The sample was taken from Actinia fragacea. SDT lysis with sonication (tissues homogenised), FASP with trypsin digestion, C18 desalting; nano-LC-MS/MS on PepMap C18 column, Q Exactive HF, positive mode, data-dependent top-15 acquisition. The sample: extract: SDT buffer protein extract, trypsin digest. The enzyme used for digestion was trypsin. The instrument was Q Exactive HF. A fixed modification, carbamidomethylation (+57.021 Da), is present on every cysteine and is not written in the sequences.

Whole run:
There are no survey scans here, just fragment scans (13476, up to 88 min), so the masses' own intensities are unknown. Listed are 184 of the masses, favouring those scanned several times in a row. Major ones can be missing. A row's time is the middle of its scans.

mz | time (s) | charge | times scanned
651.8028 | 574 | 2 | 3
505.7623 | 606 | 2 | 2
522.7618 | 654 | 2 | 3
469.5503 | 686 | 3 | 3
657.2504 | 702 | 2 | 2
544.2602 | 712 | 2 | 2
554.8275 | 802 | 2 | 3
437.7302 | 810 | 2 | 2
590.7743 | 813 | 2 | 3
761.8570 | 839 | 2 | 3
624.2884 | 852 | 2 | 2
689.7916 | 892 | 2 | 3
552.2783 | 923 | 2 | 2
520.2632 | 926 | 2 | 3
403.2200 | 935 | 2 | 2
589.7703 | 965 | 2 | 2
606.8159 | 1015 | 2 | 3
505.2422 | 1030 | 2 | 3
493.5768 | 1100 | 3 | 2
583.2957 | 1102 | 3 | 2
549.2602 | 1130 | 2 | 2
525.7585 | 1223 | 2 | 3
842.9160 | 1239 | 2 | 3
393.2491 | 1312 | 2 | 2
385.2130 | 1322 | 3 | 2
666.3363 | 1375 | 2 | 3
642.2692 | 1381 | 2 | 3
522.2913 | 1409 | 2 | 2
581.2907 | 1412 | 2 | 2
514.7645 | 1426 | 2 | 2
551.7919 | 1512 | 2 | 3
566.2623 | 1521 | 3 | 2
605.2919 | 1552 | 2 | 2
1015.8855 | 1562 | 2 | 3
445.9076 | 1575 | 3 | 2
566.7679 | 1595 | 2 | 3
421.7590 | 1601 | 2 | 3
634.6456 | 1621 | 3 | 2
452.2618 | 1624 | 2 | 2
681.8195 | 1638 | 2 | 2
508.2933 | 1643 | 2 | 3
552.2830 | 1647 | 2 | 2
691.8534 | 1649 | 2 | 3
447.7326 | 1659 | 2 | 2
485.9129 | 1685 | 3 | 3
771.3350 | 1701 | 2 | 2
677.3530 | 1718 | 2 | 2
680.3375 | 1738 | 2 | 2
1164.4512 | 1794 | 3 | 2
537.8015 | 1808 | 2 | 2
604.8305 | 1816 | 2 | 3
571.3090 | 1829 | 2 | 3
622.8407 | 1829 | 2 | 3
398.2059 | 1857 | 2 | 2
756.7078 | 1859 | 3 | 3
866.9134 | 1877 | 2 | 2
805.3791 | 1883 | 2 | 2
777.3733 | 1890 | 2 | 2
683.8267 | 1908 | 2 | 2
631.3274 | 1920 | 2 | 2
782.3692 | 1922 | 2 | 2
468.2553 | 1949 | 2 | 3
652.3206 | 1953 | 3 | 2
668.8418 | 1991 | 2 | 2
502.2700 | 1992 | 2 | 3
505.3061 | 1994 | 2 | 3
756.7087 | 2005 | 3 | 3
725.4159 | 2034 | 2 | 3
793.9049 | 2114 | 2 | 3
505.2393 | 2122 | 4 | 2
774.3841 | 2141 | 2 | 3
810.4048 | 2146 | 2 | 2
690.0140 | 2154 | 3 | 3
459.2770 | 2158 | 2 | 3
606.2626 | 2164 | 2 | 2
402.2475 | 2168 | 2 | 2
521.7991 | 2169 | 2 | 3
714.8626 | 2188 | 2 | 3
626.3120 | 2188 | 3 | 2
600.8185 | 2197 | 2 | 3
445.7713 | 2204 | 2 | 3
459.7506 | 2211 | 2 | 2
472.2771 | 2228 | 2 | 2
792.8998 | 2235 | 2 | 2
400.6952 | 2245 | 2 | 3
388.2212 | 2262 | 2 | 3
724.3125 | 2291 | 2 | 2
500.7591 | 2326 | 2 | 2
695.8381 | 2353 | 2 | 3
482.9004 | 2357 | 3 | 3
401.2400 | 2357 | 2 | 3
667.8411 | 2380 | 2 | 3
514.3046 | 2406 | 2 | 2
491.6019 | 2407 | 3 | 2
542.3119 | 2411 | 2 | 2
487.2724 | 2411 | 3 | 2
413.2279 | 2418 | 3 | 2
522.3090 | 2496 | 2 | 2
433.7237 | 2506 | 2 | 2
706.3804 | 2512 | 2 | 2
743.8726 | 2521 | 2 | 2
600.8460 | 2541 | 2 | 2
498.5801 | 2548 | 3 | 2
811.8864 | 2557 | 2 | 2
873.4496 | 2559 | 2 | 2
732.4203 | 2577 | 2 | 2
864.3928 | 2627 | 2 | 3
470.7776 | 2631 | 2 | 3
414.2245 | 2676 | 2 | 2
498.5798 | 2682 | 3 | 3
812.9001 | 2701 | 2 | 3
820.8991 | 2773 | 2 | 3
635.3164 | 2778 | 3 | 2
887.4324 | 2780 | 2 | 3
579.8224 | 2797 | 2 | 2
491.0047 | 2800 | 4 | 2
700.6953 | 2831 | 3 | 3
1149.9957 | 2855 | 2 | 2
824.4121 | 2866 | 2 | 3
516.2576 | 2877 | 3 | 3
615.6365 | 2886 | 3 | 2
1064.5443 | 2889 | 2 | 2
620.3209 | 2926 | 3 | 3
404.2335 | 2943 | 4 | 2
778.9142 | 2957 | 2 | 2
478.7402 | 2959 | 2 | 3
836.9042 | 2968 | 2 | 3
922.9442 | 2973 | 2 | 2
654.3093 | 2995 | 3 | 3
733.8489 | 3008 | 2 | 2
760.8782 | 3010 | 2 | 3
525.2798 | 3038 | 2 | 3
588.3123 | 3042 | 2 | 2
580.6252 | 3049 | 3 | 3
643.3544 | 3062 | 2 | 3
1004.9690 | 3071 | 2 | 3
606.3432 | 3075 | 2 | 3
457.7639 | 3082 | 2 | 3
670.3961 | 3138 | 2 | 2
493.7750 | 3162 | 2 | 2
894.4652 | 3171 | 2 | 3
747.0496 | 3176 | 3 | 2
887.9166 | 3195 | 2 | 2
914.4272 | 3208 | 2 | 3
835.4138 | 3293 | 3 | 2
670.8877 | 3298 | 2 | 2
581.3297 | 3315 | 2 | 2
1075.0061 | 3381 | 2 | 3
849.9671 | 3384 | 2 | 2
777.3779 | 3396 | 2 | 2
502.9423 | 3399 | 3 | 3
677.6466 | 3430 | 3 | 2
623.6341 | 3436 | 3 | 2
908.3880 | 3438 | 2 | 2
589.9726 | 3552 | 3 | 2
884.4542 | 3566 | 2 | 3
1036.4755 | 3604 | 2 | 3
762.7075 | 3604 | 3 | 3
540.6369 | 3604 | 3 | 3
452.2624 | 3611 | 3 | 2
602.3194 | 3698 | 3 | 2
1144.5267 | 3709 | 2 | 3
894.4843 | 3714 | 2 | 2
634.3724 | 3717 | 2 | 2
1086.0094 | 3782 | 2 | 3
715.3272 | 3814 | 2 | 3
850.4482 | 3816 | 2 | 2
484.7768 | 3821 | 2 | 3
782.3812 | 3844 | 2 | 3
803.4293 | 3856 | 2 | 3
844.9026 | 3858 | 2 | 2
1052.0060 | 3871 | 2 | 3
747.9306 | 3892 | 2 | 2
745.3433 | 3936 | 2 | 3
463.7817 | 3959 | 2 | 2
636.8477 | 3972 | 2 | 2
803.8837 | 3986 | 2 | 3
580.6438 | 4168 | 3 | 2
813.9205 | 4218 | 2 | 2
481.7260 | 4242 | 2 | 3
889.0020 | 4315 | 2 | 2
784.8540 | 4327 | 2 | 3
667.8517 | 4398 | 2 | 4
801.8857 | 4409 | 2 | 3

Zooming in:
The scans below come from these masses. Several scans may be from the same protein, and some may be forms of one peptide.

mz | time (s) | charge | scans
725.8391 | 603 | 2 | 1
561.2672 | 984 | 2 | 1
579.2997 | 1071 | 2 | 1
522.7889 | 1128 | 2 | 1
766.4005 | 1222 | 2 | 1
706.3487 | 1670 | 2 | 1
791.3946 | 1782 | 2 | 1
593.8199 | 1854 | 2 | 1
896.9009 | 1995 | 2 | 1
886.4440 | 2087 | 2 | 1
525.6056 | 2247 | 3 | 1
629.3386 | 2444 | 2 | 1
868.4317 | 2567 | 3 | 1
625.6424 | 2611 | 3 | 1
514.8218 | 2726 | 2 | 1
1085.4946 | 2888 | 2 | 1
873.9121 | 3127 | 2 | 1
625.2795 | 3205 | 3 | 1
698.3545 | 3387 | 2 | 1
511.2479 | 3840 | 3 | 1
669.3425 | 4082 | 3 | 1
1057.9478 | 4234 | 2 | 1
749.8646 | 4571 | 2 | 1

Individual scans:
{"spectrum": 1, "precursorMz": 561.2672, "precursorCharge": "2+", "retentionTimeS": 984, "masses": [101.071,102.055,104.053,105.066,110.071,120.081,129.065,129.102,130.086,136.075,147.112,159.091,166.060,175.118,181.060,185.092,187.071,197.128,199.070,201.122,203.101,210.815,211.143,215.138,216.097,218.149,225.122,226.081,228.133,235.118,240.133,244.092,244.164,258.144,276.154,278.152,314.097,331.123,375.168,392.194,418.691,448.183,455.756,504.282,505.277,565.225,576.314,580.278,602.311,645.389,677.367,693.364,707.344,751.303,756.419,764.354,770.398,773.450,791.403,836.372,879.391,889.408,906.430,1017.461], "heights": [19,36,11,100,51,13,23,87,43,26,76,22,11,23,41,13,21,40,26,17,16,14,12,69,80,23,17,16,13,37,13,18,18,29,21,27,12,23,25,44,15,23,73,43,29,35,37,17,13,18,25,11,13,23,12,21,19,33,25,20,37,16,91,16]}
Marked peaks: Imm-Q at 101.07, Imm-M at 104.05, y1-H2O at 129.10, y1-NH3 at 130.09, y1 at 147.11, b2-NH3 at 199.07, b2 at 216.10, y2 at 278.15, b3-NH3 at 314.10, b3 at 331.12, y3-NH3 at 375.17, y3 at 392.19, y4 at 505.28, y5 at 576.31, y6 at 677.37, y7 at 791.40, y8-NH3 at 889.41, y8 at 906.43, y9-NH3 at 1017.46
First choice: SQDNTALNMK (99%)

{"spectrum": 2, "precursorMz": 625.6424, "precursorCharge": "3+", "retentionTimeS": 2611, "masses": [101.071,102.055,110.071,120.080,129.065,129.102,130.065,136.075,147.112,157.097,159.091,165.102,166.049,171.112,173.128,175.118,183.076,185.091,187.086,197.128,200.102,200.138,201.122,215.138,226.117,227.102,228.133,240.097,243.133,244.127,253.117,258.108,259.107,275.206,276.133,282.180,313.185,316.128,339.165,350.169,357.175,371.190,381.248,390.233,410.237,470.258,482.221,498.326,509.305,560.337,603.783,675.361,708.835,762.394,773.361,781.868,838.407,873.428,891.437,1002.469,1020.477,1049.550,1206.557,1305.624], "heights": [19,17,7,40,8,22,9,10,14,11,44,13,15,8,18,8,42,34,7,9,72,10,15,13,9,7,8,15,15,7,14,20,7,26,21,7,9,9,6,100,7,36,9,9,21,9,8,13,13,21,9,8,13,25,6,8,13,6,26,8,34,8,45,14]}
Marked peaks: Imm-Q at 101.07, Imm-E at 102.06, y1-H2O at 129.10, y1 at 147.11, Imm-W at 159.09, GL internal at 171.11, b2-NH3 at 183.08, b2 at 200.10, QV-CO internal at 200.14, LE-CO internal at 215.14, QV internal at 228.13, EQ-H2O internal at 240.10, LE internal at 243.13, DK internal at 244.13, EQ internal at 258.11, y2 at 275.21, b3 at 313.19, WE internal at 316.13, EQV-H2O internal at 339.17, EQV internal at 357.18, QLE internal at 371.19, y3 at 390.23, LEQV internal at 470.26, y5 at 560.34, y10 2+ at 603.78, y6 at 675.36, y12-NH3 2+ at 708.84, y7 at 762.39, y13 2+ at 781.87, y14 2+ at 838.41, y8-H2O at 873.43, y8 at 891.44, y9-H2O at 1002.47, y9 at 1020.48, y10 at 1206.56, y11 at 1305.62
First choice: AQLEQVWEESDGLDKK (99%)

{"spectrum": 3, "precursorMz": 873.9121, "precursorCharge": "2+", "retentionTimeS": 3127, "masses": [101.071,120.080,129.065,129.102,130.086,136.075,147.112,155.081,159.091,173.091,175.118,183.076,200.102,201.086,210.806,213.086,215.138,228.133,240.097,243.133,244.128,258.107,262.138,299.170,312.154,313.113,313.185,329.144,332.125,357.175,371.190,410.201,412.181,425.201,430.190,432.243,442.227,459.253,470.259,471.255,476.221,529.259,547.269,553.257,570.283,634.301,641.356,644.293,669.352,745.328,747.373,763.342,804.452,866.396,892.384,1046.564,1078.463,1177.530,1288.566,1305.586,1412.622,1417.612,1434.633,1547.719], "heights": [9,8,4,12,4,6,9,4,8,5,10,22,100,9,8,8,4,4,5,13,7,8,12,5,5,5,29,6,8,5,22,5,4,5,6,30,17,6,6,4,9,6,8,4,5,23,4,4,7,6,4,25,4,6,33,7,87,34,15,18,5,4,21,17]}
Against scan 2, this peptide measures about 128.10 Da lighter. Recurring here: that scan's b2, b3 and y1. Shifted by that mass: scan 2's y3 to 262.14 (y2 here), y5 to 432.24 (y4 here), y6 to 547.27 (y5 here), y7 to 634.30 (y6 here), y8 to 763.34 (y7 here).
Marked peaks: Imm-Q at 101.07, y1-H2O at 129.10, y1-NH3 at 130.09, y1 at 147.11, Imm-W at 159.09, b2-NH3 at 183.08, b2 at 200.10, LE-CO internal at 215.14, QV internal at 228.13, EQ-H2O internal at 240.10, LE internal at 243.13, y2-H2O at 244.13, EQ internal at 258.11, y2 at 262.14, b3 at 313.19, EQV internal at 357.18, QLE internal at 371.19, b4-NH3 at 425.20, y4 at 432.24, b4 at 442.23, LEQV internal at 470.26, y5-H2O at 529.26, y5 at 547.27, b5-NH3 at 553.26, b5 at 570.28, y6 at 634.30, a6 at 641.36, y11-H2O 2+ at 644.29, b6 at 669.35, y7-H2O at 745.33, y7 at 763.34, y8 at 892.38, y9 at 1078.46, y10 at 1177.53, y11-NH3 at 1288.57, y11 at 1305.59, y12-NH3 at 1417.61, y12 at 1434.63, y13 at 1547.72
First choice: AQLEQVWEESDGLDK (99%)

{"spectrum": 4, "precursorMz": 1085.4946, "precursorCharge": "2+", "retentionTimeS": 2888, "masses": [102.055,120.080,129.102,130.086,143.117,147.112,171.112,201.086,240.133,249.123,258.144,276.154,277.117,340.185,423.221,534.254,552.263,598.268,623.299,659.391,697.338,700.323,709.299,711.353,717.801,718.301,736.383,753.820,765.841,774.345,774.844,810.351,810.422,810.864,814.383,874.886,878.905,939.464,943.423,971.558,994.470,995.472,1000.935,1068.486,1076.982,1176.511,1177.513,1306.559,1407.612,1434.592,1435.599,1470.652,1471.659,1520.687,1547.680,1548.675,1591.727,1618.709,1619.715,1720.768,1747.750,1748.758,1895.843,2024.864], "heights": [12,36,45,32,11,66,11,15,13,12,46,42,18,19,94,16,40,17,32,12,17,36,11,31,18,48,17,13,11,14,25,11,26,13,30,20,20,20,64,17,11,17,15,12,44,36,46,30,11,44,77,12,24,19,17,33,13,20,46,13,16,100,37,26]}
Marked peaks: none
First choice: not identified

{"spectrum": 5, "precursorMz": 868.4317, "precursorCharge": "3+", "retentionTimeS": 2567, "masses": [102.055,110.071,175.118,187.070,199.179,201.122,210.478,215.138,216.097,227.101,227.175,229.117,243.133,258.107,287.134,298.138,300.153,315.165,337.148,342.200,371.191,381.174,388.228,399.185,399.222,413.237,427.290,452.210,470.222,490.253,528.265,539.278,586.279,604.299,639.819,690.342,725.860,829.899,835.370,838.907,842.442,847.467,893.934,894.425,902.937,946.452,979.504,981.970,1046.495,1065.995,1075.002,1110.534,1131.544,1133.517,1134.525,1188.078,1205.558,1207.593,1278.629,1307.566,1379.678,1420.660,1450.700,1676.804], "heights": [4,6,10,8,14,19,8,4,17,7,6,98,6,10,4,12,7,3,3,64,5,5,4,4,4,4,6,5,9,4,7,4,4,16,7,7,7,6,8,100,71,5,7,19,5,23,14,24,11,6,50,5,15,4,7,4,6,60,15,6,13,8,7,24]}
Marked peaks: none
First choice: no confident match

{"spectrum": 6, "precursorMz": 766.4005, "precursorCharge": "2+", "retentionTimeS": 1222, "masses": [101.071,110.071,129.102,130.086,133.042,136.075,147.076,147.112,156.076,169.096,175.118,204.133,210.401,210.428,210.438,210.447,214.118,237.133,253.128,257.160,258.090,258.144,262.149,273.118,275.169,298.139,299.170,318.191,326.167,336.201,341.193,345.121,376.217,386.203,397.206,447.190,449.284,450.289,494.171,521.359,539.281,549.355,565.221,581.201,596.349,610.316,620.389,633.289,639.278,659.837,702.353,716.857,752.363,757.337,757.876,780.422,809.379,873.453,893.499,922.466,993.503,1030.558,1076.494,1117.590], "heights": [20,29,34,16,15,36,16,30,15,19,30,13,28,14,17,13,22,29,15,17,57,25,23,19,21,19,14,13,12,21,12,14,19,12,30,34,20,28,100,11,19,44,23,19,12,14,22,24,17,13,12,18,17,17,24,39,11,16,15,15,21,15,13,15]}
Marked peaks: Imm-Q at 101.07, Imm-H at 110.07, y1-H2O at 129.10, y1-NH3 at 130.09, Imm-Y at 136.08, y1 at 147.11, b2 at 214.12, y2-H2O at 257.16, y2-NH3 at 258.14, y2 at 275.17, y3 at 376.22, y4 at 539.28, y5 at 610.32, b6 at 639.28, y12 2+ at 659.84, y13 2+ at 716.86, b7 at 752.36, precursor-NH3 2+ at 757.88, y7 at 780.42, b8 at 809.38, y8 at 893.50, b9 at 922.47, b10 at 993.50, y9 at 1030.56, y10 at 1117.59
First choice: VNNSSHLGLAYTQK (99%)

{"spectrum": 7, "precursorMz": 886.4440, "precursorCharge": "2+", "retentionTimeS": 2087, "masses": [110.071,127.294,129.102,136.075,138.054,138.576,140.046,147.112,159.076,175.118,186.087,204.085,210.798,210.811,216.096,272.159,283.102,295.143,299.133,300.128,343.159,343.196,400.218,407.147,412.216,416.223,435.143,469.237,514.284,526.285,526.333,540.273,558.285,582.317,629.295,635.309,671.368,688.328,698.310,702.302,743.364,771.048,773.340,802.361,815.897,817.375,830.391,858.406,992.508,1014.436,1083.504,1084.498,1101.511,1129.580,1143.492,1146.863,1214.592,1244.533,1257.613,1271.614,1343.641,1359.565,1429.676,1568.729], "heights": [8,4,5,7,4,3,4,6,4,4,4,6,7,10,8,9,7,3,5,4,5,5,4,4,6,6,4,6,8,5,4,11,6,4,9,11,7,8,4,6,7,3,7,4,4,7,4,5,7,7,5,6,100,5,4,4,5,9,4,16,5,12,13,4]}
Marked peaks: b2 at 159.08, y1 at 175.12, SAG internal at 216.10, b3 at 272.16, b4 at 343.20, b5-H2O at 412.22, y4 at 416.22, b7-H2O at 540.27, b7 at 558.29, b8 at 671.37, y7 at 743.36, y8 at 830.39, y11-H2O at 1083.50, y11-H2O isotope at 1084.50, y11 at 1101.51, y12 at 1214.59, y13 at 1271.61, y15 at 1429.68
First choice: SALASAGLPSSSPTEGPSR (99%)

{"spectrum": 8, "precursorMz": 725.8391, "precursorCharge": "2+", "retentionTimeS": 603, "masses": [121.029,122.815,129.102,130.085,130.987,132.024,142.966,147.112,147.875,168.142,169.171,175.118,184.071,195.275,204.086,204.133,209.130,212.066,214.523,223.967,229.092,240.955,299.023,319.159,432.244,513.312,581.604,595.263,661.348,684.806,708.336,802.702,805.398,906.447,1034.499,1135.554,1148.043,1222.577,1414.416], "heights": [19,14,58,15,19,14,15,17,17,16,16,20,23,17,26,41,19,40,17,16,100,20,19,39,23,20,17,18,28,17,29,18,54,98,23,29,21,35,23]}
Marked peaks: y1-H2O at 129.10, y1-NH3 at 130.09, y1 at 147.11, y2 at 204.13, b2-NH3 at 212.07, b2 at 229.09, y3 at 319.16, y4 at 432.24, y6 at 661.35, y8 at 805.40, y9 at 906.45, y10 at 1034.50, y11 at 1135.55, y12 at 1222.58
First choice: NNSTQTGSTQIDGK (99%)

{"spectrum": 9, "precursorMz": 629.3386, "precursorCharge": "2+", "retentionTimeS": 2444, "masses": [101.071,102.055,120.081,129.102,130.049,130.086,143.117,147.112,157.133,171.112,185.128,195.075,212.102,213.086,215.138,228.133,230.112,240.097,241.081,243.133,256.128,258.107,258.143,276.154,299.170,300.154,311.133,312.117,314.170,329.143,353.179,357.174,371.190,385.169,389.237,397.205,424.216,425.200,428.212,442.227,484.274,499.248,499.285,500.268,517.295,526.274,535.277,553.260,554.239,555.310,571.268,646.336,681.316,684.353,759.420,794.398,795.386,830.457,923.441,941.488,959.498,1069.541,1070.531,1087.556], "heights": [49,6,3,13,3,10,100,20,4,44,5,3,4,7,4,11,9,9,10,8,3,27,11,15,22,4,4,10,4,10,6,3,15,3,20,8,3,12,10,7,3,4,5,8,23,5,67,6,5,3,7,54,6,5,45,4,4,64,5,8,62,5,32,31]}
Marked peaks: Imm-Q at 101.07, Imm-E at 102.06, y1-H2O at 129.10, y1-NH3 at 130.09, a2 at 143.12, y1 at 147.11, AL-CO internal at 157.13, b2 at 171.11, AL internal at 185.13, LE-CO internal at 215.14, VQ internal at 228.13, QE-CO internal at 230.11, QE-H2O internal at 240.10, LE internal at 243.13, QE internal at 258.11, y2-H2O at 258.14, y2 at 276.15, b3 at 299.17, QEA-H2O internal at 311.13, EAL internal at 314.17, QEA internal at 329.14, LEQ-H2O internal at 353.18, VQE internal at 357.17, LEQ internal at 371.19, y3 at 389.24, b4 at 428.21, QEAL internal at 442.23, LEQL internal at 484.27, b5 at 499.25, y4-H2O at 499.29, y4-NH3 at 500.27, y4 at 517.30, y9-H2O 2+ at 535.28, y5 at 646.34, y6 at 759.42, y7 at 830.46, y8-H2O at 941.49, y8 at 959.50, y9-H2O at 1069.54, y9-NH3 at 1070.53, y9 at 1087.56
First choice: AVQEALEQLEK (99%)

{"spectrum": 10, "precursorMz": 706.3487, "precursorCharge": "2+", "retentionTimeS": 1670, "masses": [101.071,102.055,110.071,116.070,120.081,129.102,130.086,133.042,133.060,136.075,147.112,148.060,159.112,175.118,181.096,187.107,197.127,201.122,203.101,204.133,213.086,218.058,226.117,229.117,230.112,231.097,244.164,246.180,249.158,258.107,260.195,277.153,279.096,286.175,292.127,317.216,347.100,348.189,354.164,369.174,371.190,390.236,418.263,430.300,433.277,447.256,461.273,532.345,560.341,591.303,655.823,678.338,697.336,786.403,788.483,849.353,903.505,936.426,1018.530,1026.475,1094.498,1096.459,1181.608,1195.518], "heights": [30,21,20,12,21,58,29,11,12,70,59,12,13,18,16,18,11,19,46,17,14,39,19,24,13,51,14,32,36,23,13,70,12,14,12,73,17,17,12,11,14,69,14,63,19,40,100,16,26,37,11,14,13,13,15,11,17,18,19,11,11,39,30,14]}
Marked peaks: Imm-E at 102.06, y1-H2O at 129.10, y1-NH3 at 130.09, Imm-Y at 136.08, y1 at 147.11, a2 at 203.10, b2-H2O at 213.09, b2 at 231.10, y2 at 260.20, y4 at 418.26, y10 2+ at 591.30, y11 2+ at 655.82, precursor-H2O 2+ at 697.34, y7 at 788.48, y8 at 903.51, y9 at 1018.53, y10 at 1181.61
First choice: TEYDDKEIASLK (99%)

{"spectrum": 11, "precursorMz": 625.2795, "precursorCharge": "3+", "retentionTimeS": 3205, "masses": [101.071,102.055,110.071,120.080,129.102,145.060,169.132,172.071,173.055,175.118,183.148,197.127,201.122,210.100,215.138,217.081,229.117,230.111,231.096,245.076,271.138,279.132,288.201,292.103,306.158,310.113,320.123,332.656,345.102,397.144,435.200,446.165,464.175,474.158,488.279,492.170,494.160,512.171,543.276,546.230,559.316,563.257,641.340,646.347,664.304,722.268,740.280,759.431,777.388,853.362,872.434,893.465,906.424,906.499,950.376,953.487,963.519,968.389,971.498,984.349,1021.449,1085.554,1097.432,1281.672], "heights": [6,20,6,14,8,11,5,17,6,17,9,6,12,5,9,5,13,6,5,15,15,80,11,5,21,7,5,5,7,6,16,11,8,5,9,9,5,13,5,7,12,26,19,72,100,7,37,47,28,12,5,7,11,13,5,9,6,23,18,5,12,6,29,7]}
Marked peaks: Imm-Q at 101.07, Imm-E at 102.06, Imm-H at 110.07, a2 at 145.06, b2 at 173.06, y1 at 175.12, IT-H2O internal at 197.13, DI-CO internal at 201.12, IT internal at 215.14, DE-CO internal at 217.08, DI internal at 229.12, TQ internal at 230.11, DE internal at 245.08, b3-H2O at 292.10, y2 at 306.16, b3 at 310.11, y5 2+ at 332.66, b4 at 397.14, y3 at 435.20, b5-H2O at 494.16, b5 at 512.17, y4-NH3 at 546.23, y4 at 563.26, y5 at 664.30, b7-H2O at 722.27, b7 at 740.28, y6 at 777.39, b8 at 853.36, y7 at 906.42, b9-H2O at 950.38, b9 at 968.39, y8 at 1021.45, b10 at 1097.43
First choice: GDHSDIDLDEITQEMR (99%)

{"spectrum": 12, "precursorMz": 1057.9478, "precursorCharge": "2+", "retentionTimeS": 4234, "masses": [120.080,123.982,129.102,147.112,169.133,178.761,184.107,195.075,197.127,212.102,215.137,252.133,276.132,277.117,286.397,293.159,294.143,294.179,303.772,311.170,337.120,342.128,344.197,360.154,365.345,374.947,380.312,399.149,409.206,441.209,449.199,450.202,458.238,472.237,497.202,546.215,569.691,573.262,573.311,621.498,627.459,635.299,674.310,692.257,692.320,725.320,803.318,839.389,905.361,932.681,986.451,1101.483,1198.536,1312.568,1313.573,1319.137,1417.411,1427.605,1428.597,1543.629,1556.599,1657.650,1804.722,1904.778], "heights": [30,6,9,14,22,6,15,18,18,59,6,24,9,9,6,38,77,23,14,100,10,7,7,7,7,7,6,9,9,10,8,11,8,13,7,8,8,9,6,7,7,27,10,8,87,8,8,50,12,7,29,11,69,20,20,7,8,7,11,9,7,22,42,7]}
Marked peaks: Imm-F at 120.08, y1-H2O at 129.10, y1 at 147.11, PV-CO internal at 169.13, a2 at 184.11, b2-NH3 at 195.08, PV internal at 197.13, b2 at 212.10, b3-H2O at 293.16, b3-NH3 at 294.14, y2 at 294.18, b3 at 311.17, PED internal at 342.13, PVF internal at 344.20, PDF internal at 360.15, GPED internal at 399.15, y3 at 409.21, b4-NH3 at 441.21, b4 at 458.24, b5 at 573.26, y5 at 635.30, y6-H2O at 674.31, y6 at 692.32, b7 at 803.32, y7 at 839.39, y8 at 986.45, y9 at 1101.48, y10 at 1198.54, y11 at 1312.57, y11 isotope at 1313.57, y12 at 1427.61, y12 isotope at 1428.60, y14 at 1657.65, y15 at 1804.72
First choice: NPVFDDDNPDFFGPEDFK (99%)

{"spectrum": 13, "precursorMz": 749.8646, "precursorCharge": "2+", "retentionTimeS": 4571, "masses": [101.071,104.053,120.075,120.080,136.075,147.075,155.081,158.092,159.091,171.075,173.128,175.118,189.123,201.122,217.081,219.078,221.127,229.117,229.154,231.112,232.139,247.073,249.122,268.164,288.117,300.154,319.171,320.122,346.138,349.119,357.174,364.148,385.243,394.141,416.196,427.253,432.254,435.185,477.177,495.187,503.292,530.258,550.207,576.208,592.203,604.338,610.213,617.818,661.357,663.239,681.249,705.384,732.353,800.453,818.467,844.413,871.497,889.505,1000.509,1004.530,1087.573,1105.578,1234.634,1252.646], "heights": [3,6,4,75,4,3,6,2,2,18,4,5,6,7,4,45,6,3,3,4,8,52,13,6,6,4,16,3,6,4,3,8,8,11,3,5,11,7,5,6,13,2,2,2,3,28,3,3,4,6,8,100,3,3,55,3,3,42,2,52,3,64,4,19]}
Marked peaks: Imm-M at 104.05, Imm-F at 120.08, y1-NH3 at 158.09, LS-CO internal at 173.13, y1 at 175.12, LS internal at 201.12, TD internal at 217.08, a2 at 219.08, FT-CO internal at 221.13, FT-H2O internal at 231.11, y2 at 232.14, b2 at 247.07, FT internal at 249.12, TDA internal at 288.12, DAI internal at 300.15, y3 at 319.17, FTD-H2O internal at 346.14, FTD internal at 364.15, b3 at 394.14, y4 at 432.25, FTDA internal at 435.19, b4-H2O at 477.18, b4 at 495.19, y5 at 503.29, b5-H2O at 592.20, y6 at 604.34, b5 at 610.21, y12-H2O 2+ at 617.82, b6-H2O at 663.24, b6 at 681.25, y7 at 705.38, y8-H2O at 800.45, y8 at 818.47, y9-H2O at 871.50, y9 at 889.51, y10 at 1004.53, y11-H2O at 1087.57, y11 at 1105.58, y12-H2O at 1234.63, y12 at 1252.65
First choice: DMFTDAITTALSGR (99%)

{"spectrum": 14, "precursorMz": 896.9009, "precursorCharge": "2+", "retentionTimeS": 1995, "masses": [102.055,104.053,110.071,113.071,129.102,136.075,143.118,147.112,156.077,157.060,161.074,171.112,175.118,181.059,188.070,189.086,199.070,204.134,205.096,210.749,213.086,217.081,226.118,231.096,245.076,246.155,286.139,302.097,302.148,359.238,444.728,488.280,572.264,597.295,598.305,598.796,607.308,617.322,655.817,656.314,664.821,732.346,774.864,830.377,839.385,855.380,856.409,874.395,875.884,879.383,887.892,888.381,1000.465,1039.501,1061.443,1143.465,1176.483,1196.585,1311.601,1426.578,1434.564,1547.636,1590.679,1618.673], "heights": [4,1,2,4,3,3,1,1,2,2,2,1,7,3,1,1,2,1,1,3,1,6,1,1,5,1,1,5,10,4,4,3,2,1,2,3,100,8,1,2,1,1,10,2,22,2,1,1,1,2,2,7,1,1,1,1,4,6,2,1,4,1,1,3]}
Marked peaks: Imm-E at 102.06, Imm-Y at 136.08, y1 at 175.12, DP internal at 213.09, a2 at 217.08, b2 at 245.08, y2 at 246.16, b3 at 302.10, y3 at 359.24, y7 2+ at 444.73, y4 at 488.28, PVERD internal at 597.30, y10-H2O 2+ at 598.31, y10-NH3 2+ at 598.80, y10 2+ at 607.31, y5 at 617.32, y11-H2O 2+ at 655.82, y11-NH3 2+ at 656.31, y11 2+ at 664.82, y6 at 732.35, y13 2+ at 774.86, y14-H2O 2+ at 830.38, y14 2+ at 839.39, precursor-H2O 2+ at 887.89, precursor-NH3 2+ at 888.38, y8-NH3 at 1000.47, b9 at 1061.44, b10 at 1176.48, y10-NH3 at 1196.59, y11-NH3 at 1311.60, b12 at 1434.56, b13 at 1547.64, a14 at 1590.68, b14 at 1618.67
First choice: DEGYDPVERDEEIAR (99%)

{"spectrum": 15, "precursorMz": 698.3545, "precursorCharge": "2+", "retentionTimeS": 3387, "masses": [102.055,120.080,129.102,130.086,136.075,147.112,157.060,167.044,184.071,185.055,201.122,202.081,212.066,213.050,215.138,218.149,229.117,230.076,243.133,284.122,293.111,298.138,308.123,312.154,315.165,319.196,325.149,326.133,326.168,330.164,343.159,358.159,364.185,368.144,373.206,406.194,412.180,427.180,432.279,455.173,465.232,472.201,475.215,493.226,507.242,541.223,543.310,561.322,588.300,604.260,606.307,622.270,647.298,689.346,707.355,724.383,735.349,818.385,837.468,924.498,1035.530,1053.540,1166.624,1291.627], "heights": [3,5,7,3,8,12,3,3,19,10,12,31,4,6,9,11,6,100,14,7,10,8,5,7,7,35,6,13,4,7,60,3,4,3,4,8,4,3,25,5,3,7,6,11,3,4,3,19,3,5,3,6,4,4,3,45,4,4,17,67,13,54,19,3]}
Marked peaks: none
First choice: unidentified

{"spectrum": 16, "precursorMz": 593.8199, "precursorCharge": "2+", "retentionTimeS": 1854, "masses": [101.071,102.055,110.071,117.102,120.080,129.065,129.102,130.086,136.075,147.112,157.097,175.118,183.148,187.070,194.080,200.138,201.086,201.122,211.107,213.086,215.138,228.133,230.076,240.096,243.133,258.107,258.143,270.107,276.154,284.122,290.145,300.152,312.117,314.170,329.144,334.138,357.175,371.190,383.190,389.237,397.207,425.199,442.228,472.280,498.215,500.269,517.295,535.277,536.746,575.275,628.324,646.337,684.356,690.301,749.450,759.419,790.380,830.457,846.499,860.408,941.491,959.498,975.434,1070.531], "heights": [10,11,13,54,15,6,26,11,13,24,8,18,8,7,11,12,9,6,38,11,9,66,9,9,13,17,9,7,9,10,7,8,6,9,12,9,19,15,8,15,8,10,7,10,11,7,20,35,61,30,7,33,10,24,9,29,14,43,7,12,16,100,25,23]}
Relative to scan 9, this peptide measures about 71.04 Da lighter. Shared peaks include scan 9's y1, y2, y3, y4, y5, y6, y7 and y8. Shifted by that mass: scan 9's b3 to 228.13 (b2 here), b4 to 357.18 (b3 here).
Marked peaks: Imm-Q at 101.07, Imm-E at 102.06, y1-H2O at 129.10, y1-NH3 at 130.09, y1 at 147.11, a2 at 200.14, EA internal at 201.09, b2-NH3 at 211.11, LE-CO internal at 215.14, b2 at 228.13, QE-H2O internal at 240.10, LE internal at 243.13, QE internal at 258.11, y2-H2O at 258.14, y2 at 276.15, EAL internal at 314.17, QEA internal at 329.14, b3 at 357.18, LEQ internal at 371.19, y3 at 389.24, QEAL internal at 442.23, y4-NH3 at 500.27, y4 at 517.30, y9-H2O 2+ at 535.28, y5-H2O at 628.32, y5 at 646.34, y6 at 759.42, y7 at 830.46, y8-H2O at 941.49, y8 at 959.50, y9-NH3 at 1070.53
First choice: VQEALEQLEK (99%)

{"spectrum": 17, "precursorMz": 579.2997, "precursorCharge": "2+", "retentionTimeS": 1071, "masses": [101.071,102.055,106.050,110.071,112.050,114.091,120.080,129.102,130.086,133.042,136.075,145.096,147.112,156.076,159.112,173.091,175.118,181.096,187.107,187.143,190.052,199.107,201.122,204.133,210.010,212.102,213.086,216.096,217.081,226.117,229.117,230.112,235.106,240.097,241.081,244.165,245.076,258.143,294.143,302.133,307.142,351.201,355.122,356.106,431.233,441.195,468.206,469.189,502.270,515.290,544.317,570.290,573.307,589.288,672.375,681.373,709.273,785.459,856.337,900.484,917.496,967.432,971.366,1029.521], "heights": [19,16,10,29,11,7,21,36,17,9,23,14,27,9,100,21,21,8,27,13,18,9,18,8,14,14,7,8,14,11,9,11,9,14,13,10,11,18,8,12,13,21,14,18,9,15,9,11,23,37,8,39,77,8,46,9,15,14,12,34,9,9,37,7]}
Marked peaks: a1 at 101.07, Imm-E at 102.06, y1 at 175.12, a2 at 230.11, b2-H2O at 240.10, b2-NH3 at 241.08, b3-H2O at 355.12, b3-NH3 at 356.11, y3 at 431.23, b4-H2O at 468.21, b4-NH3 at 469.19, y4 at 502.27, precursor-H2O 2+ at 570.29, y5 at 573.31, y6 at 672.38, y7 at 785.46, y8 at 900.48, y9 at 1029.52
First choice: QEDLVAAQQR (99%)

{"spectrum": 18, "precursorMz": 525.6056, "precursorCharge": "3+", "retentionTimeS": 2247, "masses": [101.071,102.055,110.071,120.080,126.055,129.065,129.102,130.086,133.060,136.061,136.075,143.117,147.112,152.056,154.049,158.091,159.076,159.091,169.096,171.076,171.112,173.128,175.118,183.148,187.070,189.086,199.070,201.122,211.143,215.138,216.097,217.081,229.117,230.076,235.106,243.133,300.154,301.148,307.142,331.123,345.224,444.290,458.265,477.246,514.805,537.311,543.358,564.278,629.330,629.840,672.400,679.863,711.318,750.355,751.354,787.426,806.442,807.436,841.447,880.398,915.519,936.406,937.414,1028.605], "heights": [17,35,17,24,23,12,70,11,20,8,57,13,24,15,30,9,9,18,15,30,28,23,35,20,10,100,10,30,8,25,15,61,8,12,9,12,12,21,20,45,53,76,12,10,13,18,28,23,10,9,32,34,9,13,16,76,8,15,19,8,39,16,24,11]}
Marked peaks: Imm-E at 102.06, y1-NH3 at 158.09, y1 at 175.12, a2 at 189.09, b2-H2O at 199.07, b2 at 217.08, TND internal at 331.12, y3 at 345.22, y4 at 444.29, y8 2+ at 458.27, y9 2+ at 514.81, y5 at 543.36, y6 at 672.40, y12 2+ at 679.86, y7 at 787.43, y8 at 915.52, y9 at 1028.61
First choice: SETNDLKDEVVGLR (99%)

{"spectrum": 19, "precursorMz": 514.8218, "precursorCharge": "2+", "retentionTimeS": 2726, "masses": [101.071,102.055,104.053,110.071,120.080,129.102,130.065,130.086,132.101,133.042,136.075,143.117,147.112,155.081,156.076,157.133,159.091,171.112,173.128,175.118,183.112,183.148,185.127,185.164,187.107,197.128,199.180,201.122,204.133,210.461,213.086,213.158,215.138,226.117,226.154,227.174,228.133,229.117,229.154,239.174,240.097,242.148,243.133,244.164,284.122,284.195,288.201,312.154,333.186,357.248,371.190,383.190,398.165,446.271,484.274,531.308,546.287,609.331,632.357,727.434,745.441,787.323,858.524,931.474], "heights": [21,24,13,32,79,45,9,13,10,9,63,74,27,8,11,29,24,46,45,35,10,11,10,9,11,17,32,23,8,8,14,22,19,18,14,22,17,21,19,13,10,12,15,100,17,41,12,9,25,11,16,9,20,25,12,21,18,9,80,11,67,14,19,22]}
Marked peaks: y1-H2O at 129.10, y1-NH3 at 130.09, a2 at 143.12, y1 at 147.11, b2 at 171.11, y2-H2O at 226.15, y2 at 244.16, b3 at 284.20, y3 at 357.25, y5 at 531.31, y6 at 632.36, y7-H2O at 727.43, y7 at 745.44, y8 at 858.52
First choice: GLILTSSLPK (99%)

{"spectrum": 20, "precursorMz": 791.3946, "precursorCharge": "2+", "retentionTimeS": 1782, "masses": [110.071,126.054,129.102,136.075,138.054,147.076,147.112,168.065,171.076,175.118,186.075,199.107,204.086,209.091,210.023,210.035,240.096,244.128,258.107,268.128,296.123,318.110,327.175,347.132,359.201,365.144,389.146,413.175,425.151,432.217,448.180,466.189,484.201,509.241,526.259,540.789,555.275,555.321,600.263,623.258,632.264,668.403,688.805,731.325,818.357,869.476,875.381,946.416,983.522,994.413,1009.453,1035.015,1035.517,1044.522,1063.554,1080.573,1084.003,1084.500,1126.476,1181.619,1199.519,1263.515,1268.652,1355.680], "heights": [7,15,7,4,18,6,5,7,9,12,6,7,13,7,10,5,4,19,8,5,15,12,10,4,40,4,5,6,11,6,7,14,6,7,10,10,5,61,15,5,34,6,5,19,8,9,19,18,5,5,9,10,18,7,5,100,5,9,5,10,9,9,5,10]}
Marked peaks: y1 at 175.12, a2 at 199.11, b2-H2O at 209.09, b3-H2O at 296.12, y3 at 359.20, PNSN internal at 413.18, b5-H2O at 484.20, PNSNI internal at 526.26, y10 2+ at 540.79, y5 at 555.32, y6 at 668.40, y8 at 869.48, y9 at 983.52, b10-H2O at 1009.45, y10-NH3 at 1063.55, y10 at 1080.57, y11 at 1181.62, y12 at 1268.65, y13 at 1355.68
First choice: EPSSTPNSNIPVPSR (99%)

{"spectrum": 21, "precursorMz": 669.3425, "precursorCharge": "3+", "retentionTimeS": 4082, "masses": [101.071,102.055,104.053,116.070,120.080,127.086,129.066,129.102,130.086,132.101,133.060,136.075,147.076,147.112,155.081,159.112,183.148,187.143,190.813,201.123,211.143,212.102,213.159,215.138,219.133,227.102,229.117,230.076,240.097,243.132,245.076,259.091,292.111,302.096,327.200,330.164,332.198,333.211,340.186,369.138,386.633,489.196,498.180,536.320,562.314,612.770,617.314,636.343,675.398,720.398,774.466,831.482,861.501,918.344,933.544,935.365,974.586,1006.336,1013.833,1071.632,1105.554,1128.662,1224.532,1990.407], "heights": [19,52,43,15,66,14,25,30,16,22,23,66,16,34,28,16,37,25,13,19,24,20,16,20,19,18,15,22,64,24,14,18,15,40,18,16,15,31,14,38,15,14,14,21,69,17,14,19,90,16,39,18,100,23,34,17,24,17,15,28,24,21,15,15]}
Marked peaks: Imm-Q at 101.07, a1 at 102.06, Imm-F at 120.08, GP-CO internal at 127.09, y1-H2O at 129.10, y1-NH3 at 130.09, y1 at 147.11, GP internal at 155.08, PL-CO internal at 183.15, LT-CO internal at 187.14, LS internal at 201.12, PL internal at 211.14, VL internal at 213.16, LT internal at 215.14, b2-H2O at 240.10, EE internal at 259.09, y3 at 333.21, b3-H2O at 369.14, b4-H2O at 498.18, y10 2+ at 536.32, y5 at 562.31, y6 at 675.40, y7 at 774.47, y8 at 861.50, b8-NH3 at 918.34, b8 at 935.37, y9 at 974.59, y10 at 1071.63, y11 at 1128.66
First choice: EQEEFNTGPLSVLTQSVK (99%)

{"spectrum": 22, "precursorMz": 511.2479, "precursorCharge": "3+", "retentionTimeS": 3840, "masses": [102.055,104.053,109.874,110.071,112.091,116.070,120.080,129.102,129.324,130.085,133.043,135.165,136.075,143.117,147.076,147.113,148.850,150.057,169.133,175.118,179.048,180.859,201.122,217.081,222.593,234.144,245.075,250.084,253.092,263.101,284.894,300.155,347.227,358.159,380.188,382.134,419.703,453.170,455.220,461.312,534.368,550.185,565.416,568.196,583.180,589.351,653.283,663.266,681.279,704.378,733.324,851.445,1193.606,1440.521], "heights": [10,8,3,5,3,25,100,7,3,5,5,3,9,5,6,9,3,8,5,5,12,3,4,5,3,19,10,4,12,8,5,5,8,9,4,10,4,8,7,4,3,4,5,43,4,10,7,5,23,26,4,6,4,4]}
Marked peaks: Imm-E at 102.06, Imm-H at 110.07, Imm-F at 120.08, y1-H2O at 129.10, y1-NH3 at 130.09, y1 at 147.11, IS internal at 201.12, DE-CO internal at 217.08, y2 at 234.14, DE internal at 245.08, b2 at 253.09, FD internal at 263.10, ADI internal at 300.16, y3 at 347.23, DEL internal at 358.16, b3 at 382.13, b4 at 453.17, b5-H2O at 550.19, b5 at 568.20, y5 at 589.35, a6 at 653.28, b6-H2O at 663.27, b6 at 681.28, y6 at 704.38, y7 at 851.45
First choice: DHEADIFDELISK (99%)

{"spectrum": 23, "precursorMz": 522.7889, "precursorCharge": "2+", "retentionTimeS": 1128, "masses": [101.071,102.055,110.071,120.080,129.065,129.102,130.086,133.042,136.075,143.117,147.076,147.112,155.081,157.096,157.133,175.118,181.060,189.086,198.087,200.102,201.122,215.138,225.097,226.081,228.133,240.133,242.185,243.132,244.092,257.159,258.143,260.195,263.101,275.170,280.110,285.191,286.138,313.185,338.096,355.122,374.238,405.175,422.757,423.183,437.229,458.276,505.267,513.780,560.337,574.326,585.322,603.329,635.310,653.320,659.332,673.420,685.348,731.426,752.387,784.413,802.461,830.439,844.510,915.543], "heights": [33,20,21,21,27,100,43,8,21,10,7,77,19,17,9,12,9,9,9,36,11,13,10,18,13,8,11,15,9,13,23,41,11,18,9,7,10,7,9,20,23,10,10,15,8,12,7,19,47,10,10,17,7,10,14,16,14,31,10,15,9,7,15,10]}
Marked peaks: a1 at 101.07, Imm-E at 102.06, y1-H2O at 129.10, y1-NH3 at 130.09, y1 at 147.11, b2-H2O at 225.10, b2-NH3 at 226.08, y2-H2O at 257.16, y2-NH3 at 258.14, y2 at 275.17, b3-NH3 at 355.12, y3 at 374.24, precursor-H2O 2+ at 513.78, y5 at 560.34, b6-H2O at 653.32, y6 at 673.42, b7-H2O at 752.39, y7 at 802.46
First choice: QNEISVVQK (99%)

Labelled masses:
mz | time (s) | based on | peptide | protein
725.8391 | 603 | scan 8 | NNSTQTGSTQIDGK | MAP/microtubule affinity-regulating kinase 3 (A0A6P8IAC7)
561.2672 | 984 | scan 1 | SQDNTALNMK | Major antigen-like (A0A6P8ILJ0)
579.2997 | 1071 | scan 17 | QEDLVAAQQR | Major antigen-like (A0A6P8ILJ0)
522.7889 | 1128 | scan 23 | QNEISVVQK | Major antigen-like (A0A6P8ILJ0)
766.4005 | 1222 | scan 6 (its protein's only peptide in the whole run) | VNNSSHLGLAYTQK | Voltage-dependent anion-selective channel protein 2-like (A0A6P8ICS7) (rests on one peptide)
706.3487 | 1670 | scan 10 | TEYDDKEIASLK | Major antigen-like (A0A6P8ILJ0)
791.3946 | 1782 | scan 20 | EPSSTPNSNIPVPSR | MAP/microtubule affinity-regulating kinase 3 (A0A6P8IAC7)
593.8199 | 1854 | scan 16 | VQEALEQLEK | Uncharacterized protein LOC116300735 (A0A6P8IFK0)
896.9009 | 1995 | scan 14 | DEGYDPVERDEEIAR | Nucleobindin-2-like (A0A6P8IEY0)
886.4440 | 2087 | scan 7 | SALASAGLPSSSPTEGPSR | Ubiquitin-like protein 7 (A0A6P8IDS7)
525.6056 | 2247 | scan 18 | SETNDLKDEVVGLR | Major antigen-like (A0A6P8ILJ0)
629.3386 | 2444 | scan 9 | AVQEALEQLEK | Uncharacterized protein LOC116300735 (A0A6P8IFK0)
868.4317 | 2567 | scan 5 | unknown | -
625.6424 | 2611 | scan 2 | AQLEQVWEESDGLDKK | Nucleobindin-2-like (A0A6P8IEY0)
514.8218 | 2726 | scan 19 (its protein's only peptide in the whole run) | GLILTSSLPK | Enoyl-CoA delta isomerase 1, mitochondrial (A0A6P8HPA0) (rests on one peptide)
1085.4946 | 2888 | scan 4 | unknown | -
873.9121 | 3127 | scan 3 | AQLEQVWEESDGLDK | Nucleobindin-2-like (A0A6P8IEY0)
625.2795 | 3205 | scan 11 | GDHSDIDLDEITQEMR | Actin-depolymerizing factor 3-like (A0A6P8HLX2)
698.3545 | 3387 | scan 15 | unknown | -
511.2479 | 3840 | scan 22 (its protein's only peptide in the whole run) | DHEADIFDELISK | cAMP-regulated phosphoprotein 21-like (A0A6P8J2X5) (rests on one peptide)
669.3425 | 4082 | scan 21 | EQEEFNTGPLSVLTQSVK | Small nuclear ribonucleoprotein Sm D2 (A0A6P8H6S3)
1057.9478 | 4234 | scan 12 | NPVFDDDNPDFFGPEDFK | Nucleobindin-2-like (A0A6P8IEY0)
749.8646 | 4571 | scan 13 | DMFTDAITTALSGR | Ubiquitin-like protein 7 (A0A6P8IDS7)

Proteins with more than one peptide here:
- Scans 1, 10, 17, 18 and 23: 5 peptides of Major antigen-like (LOC116302482, A0A6P8ILJ0, Actinia tenebrosa). These scans cover residues 1320-1331, 1577-1590, 1907-1916, 2026-2034 and 2176-2185 of its 3603 residues.
- Scans 2, 3, 12 and 14: 4 peptides of Nucleobindin-2-like (LOC116300255, A0A6P8IEY0, Actinia tenebrosa). These scans cover residues 123-140, 212-227 and 267-281 of its 373 residues.
- Scans 7 and 13: 2 peptides of Ubiquitin-like protein 7 (LOC116299966, A0A6P8IDS7, Actinia tenebrosa). These scans cover residues 241-259 and 270-283 of its 349 residues.
- Scans 8 and 20: 2 peptides of MAP/microtubule affinity-regulating kinase 3 (LOC116299598, A0A6P8IAC7, Actinia tenebrosa). These scans cover residues 563-591 of its 794 residues.
- Scans 9 and 16: 2 peptides of Uncharacterized protein LOC116300735 (LOC116300735, A0A6P8IFK0, Actinia tenebrosa). These scans cover residues 14-24 of its 284 residues.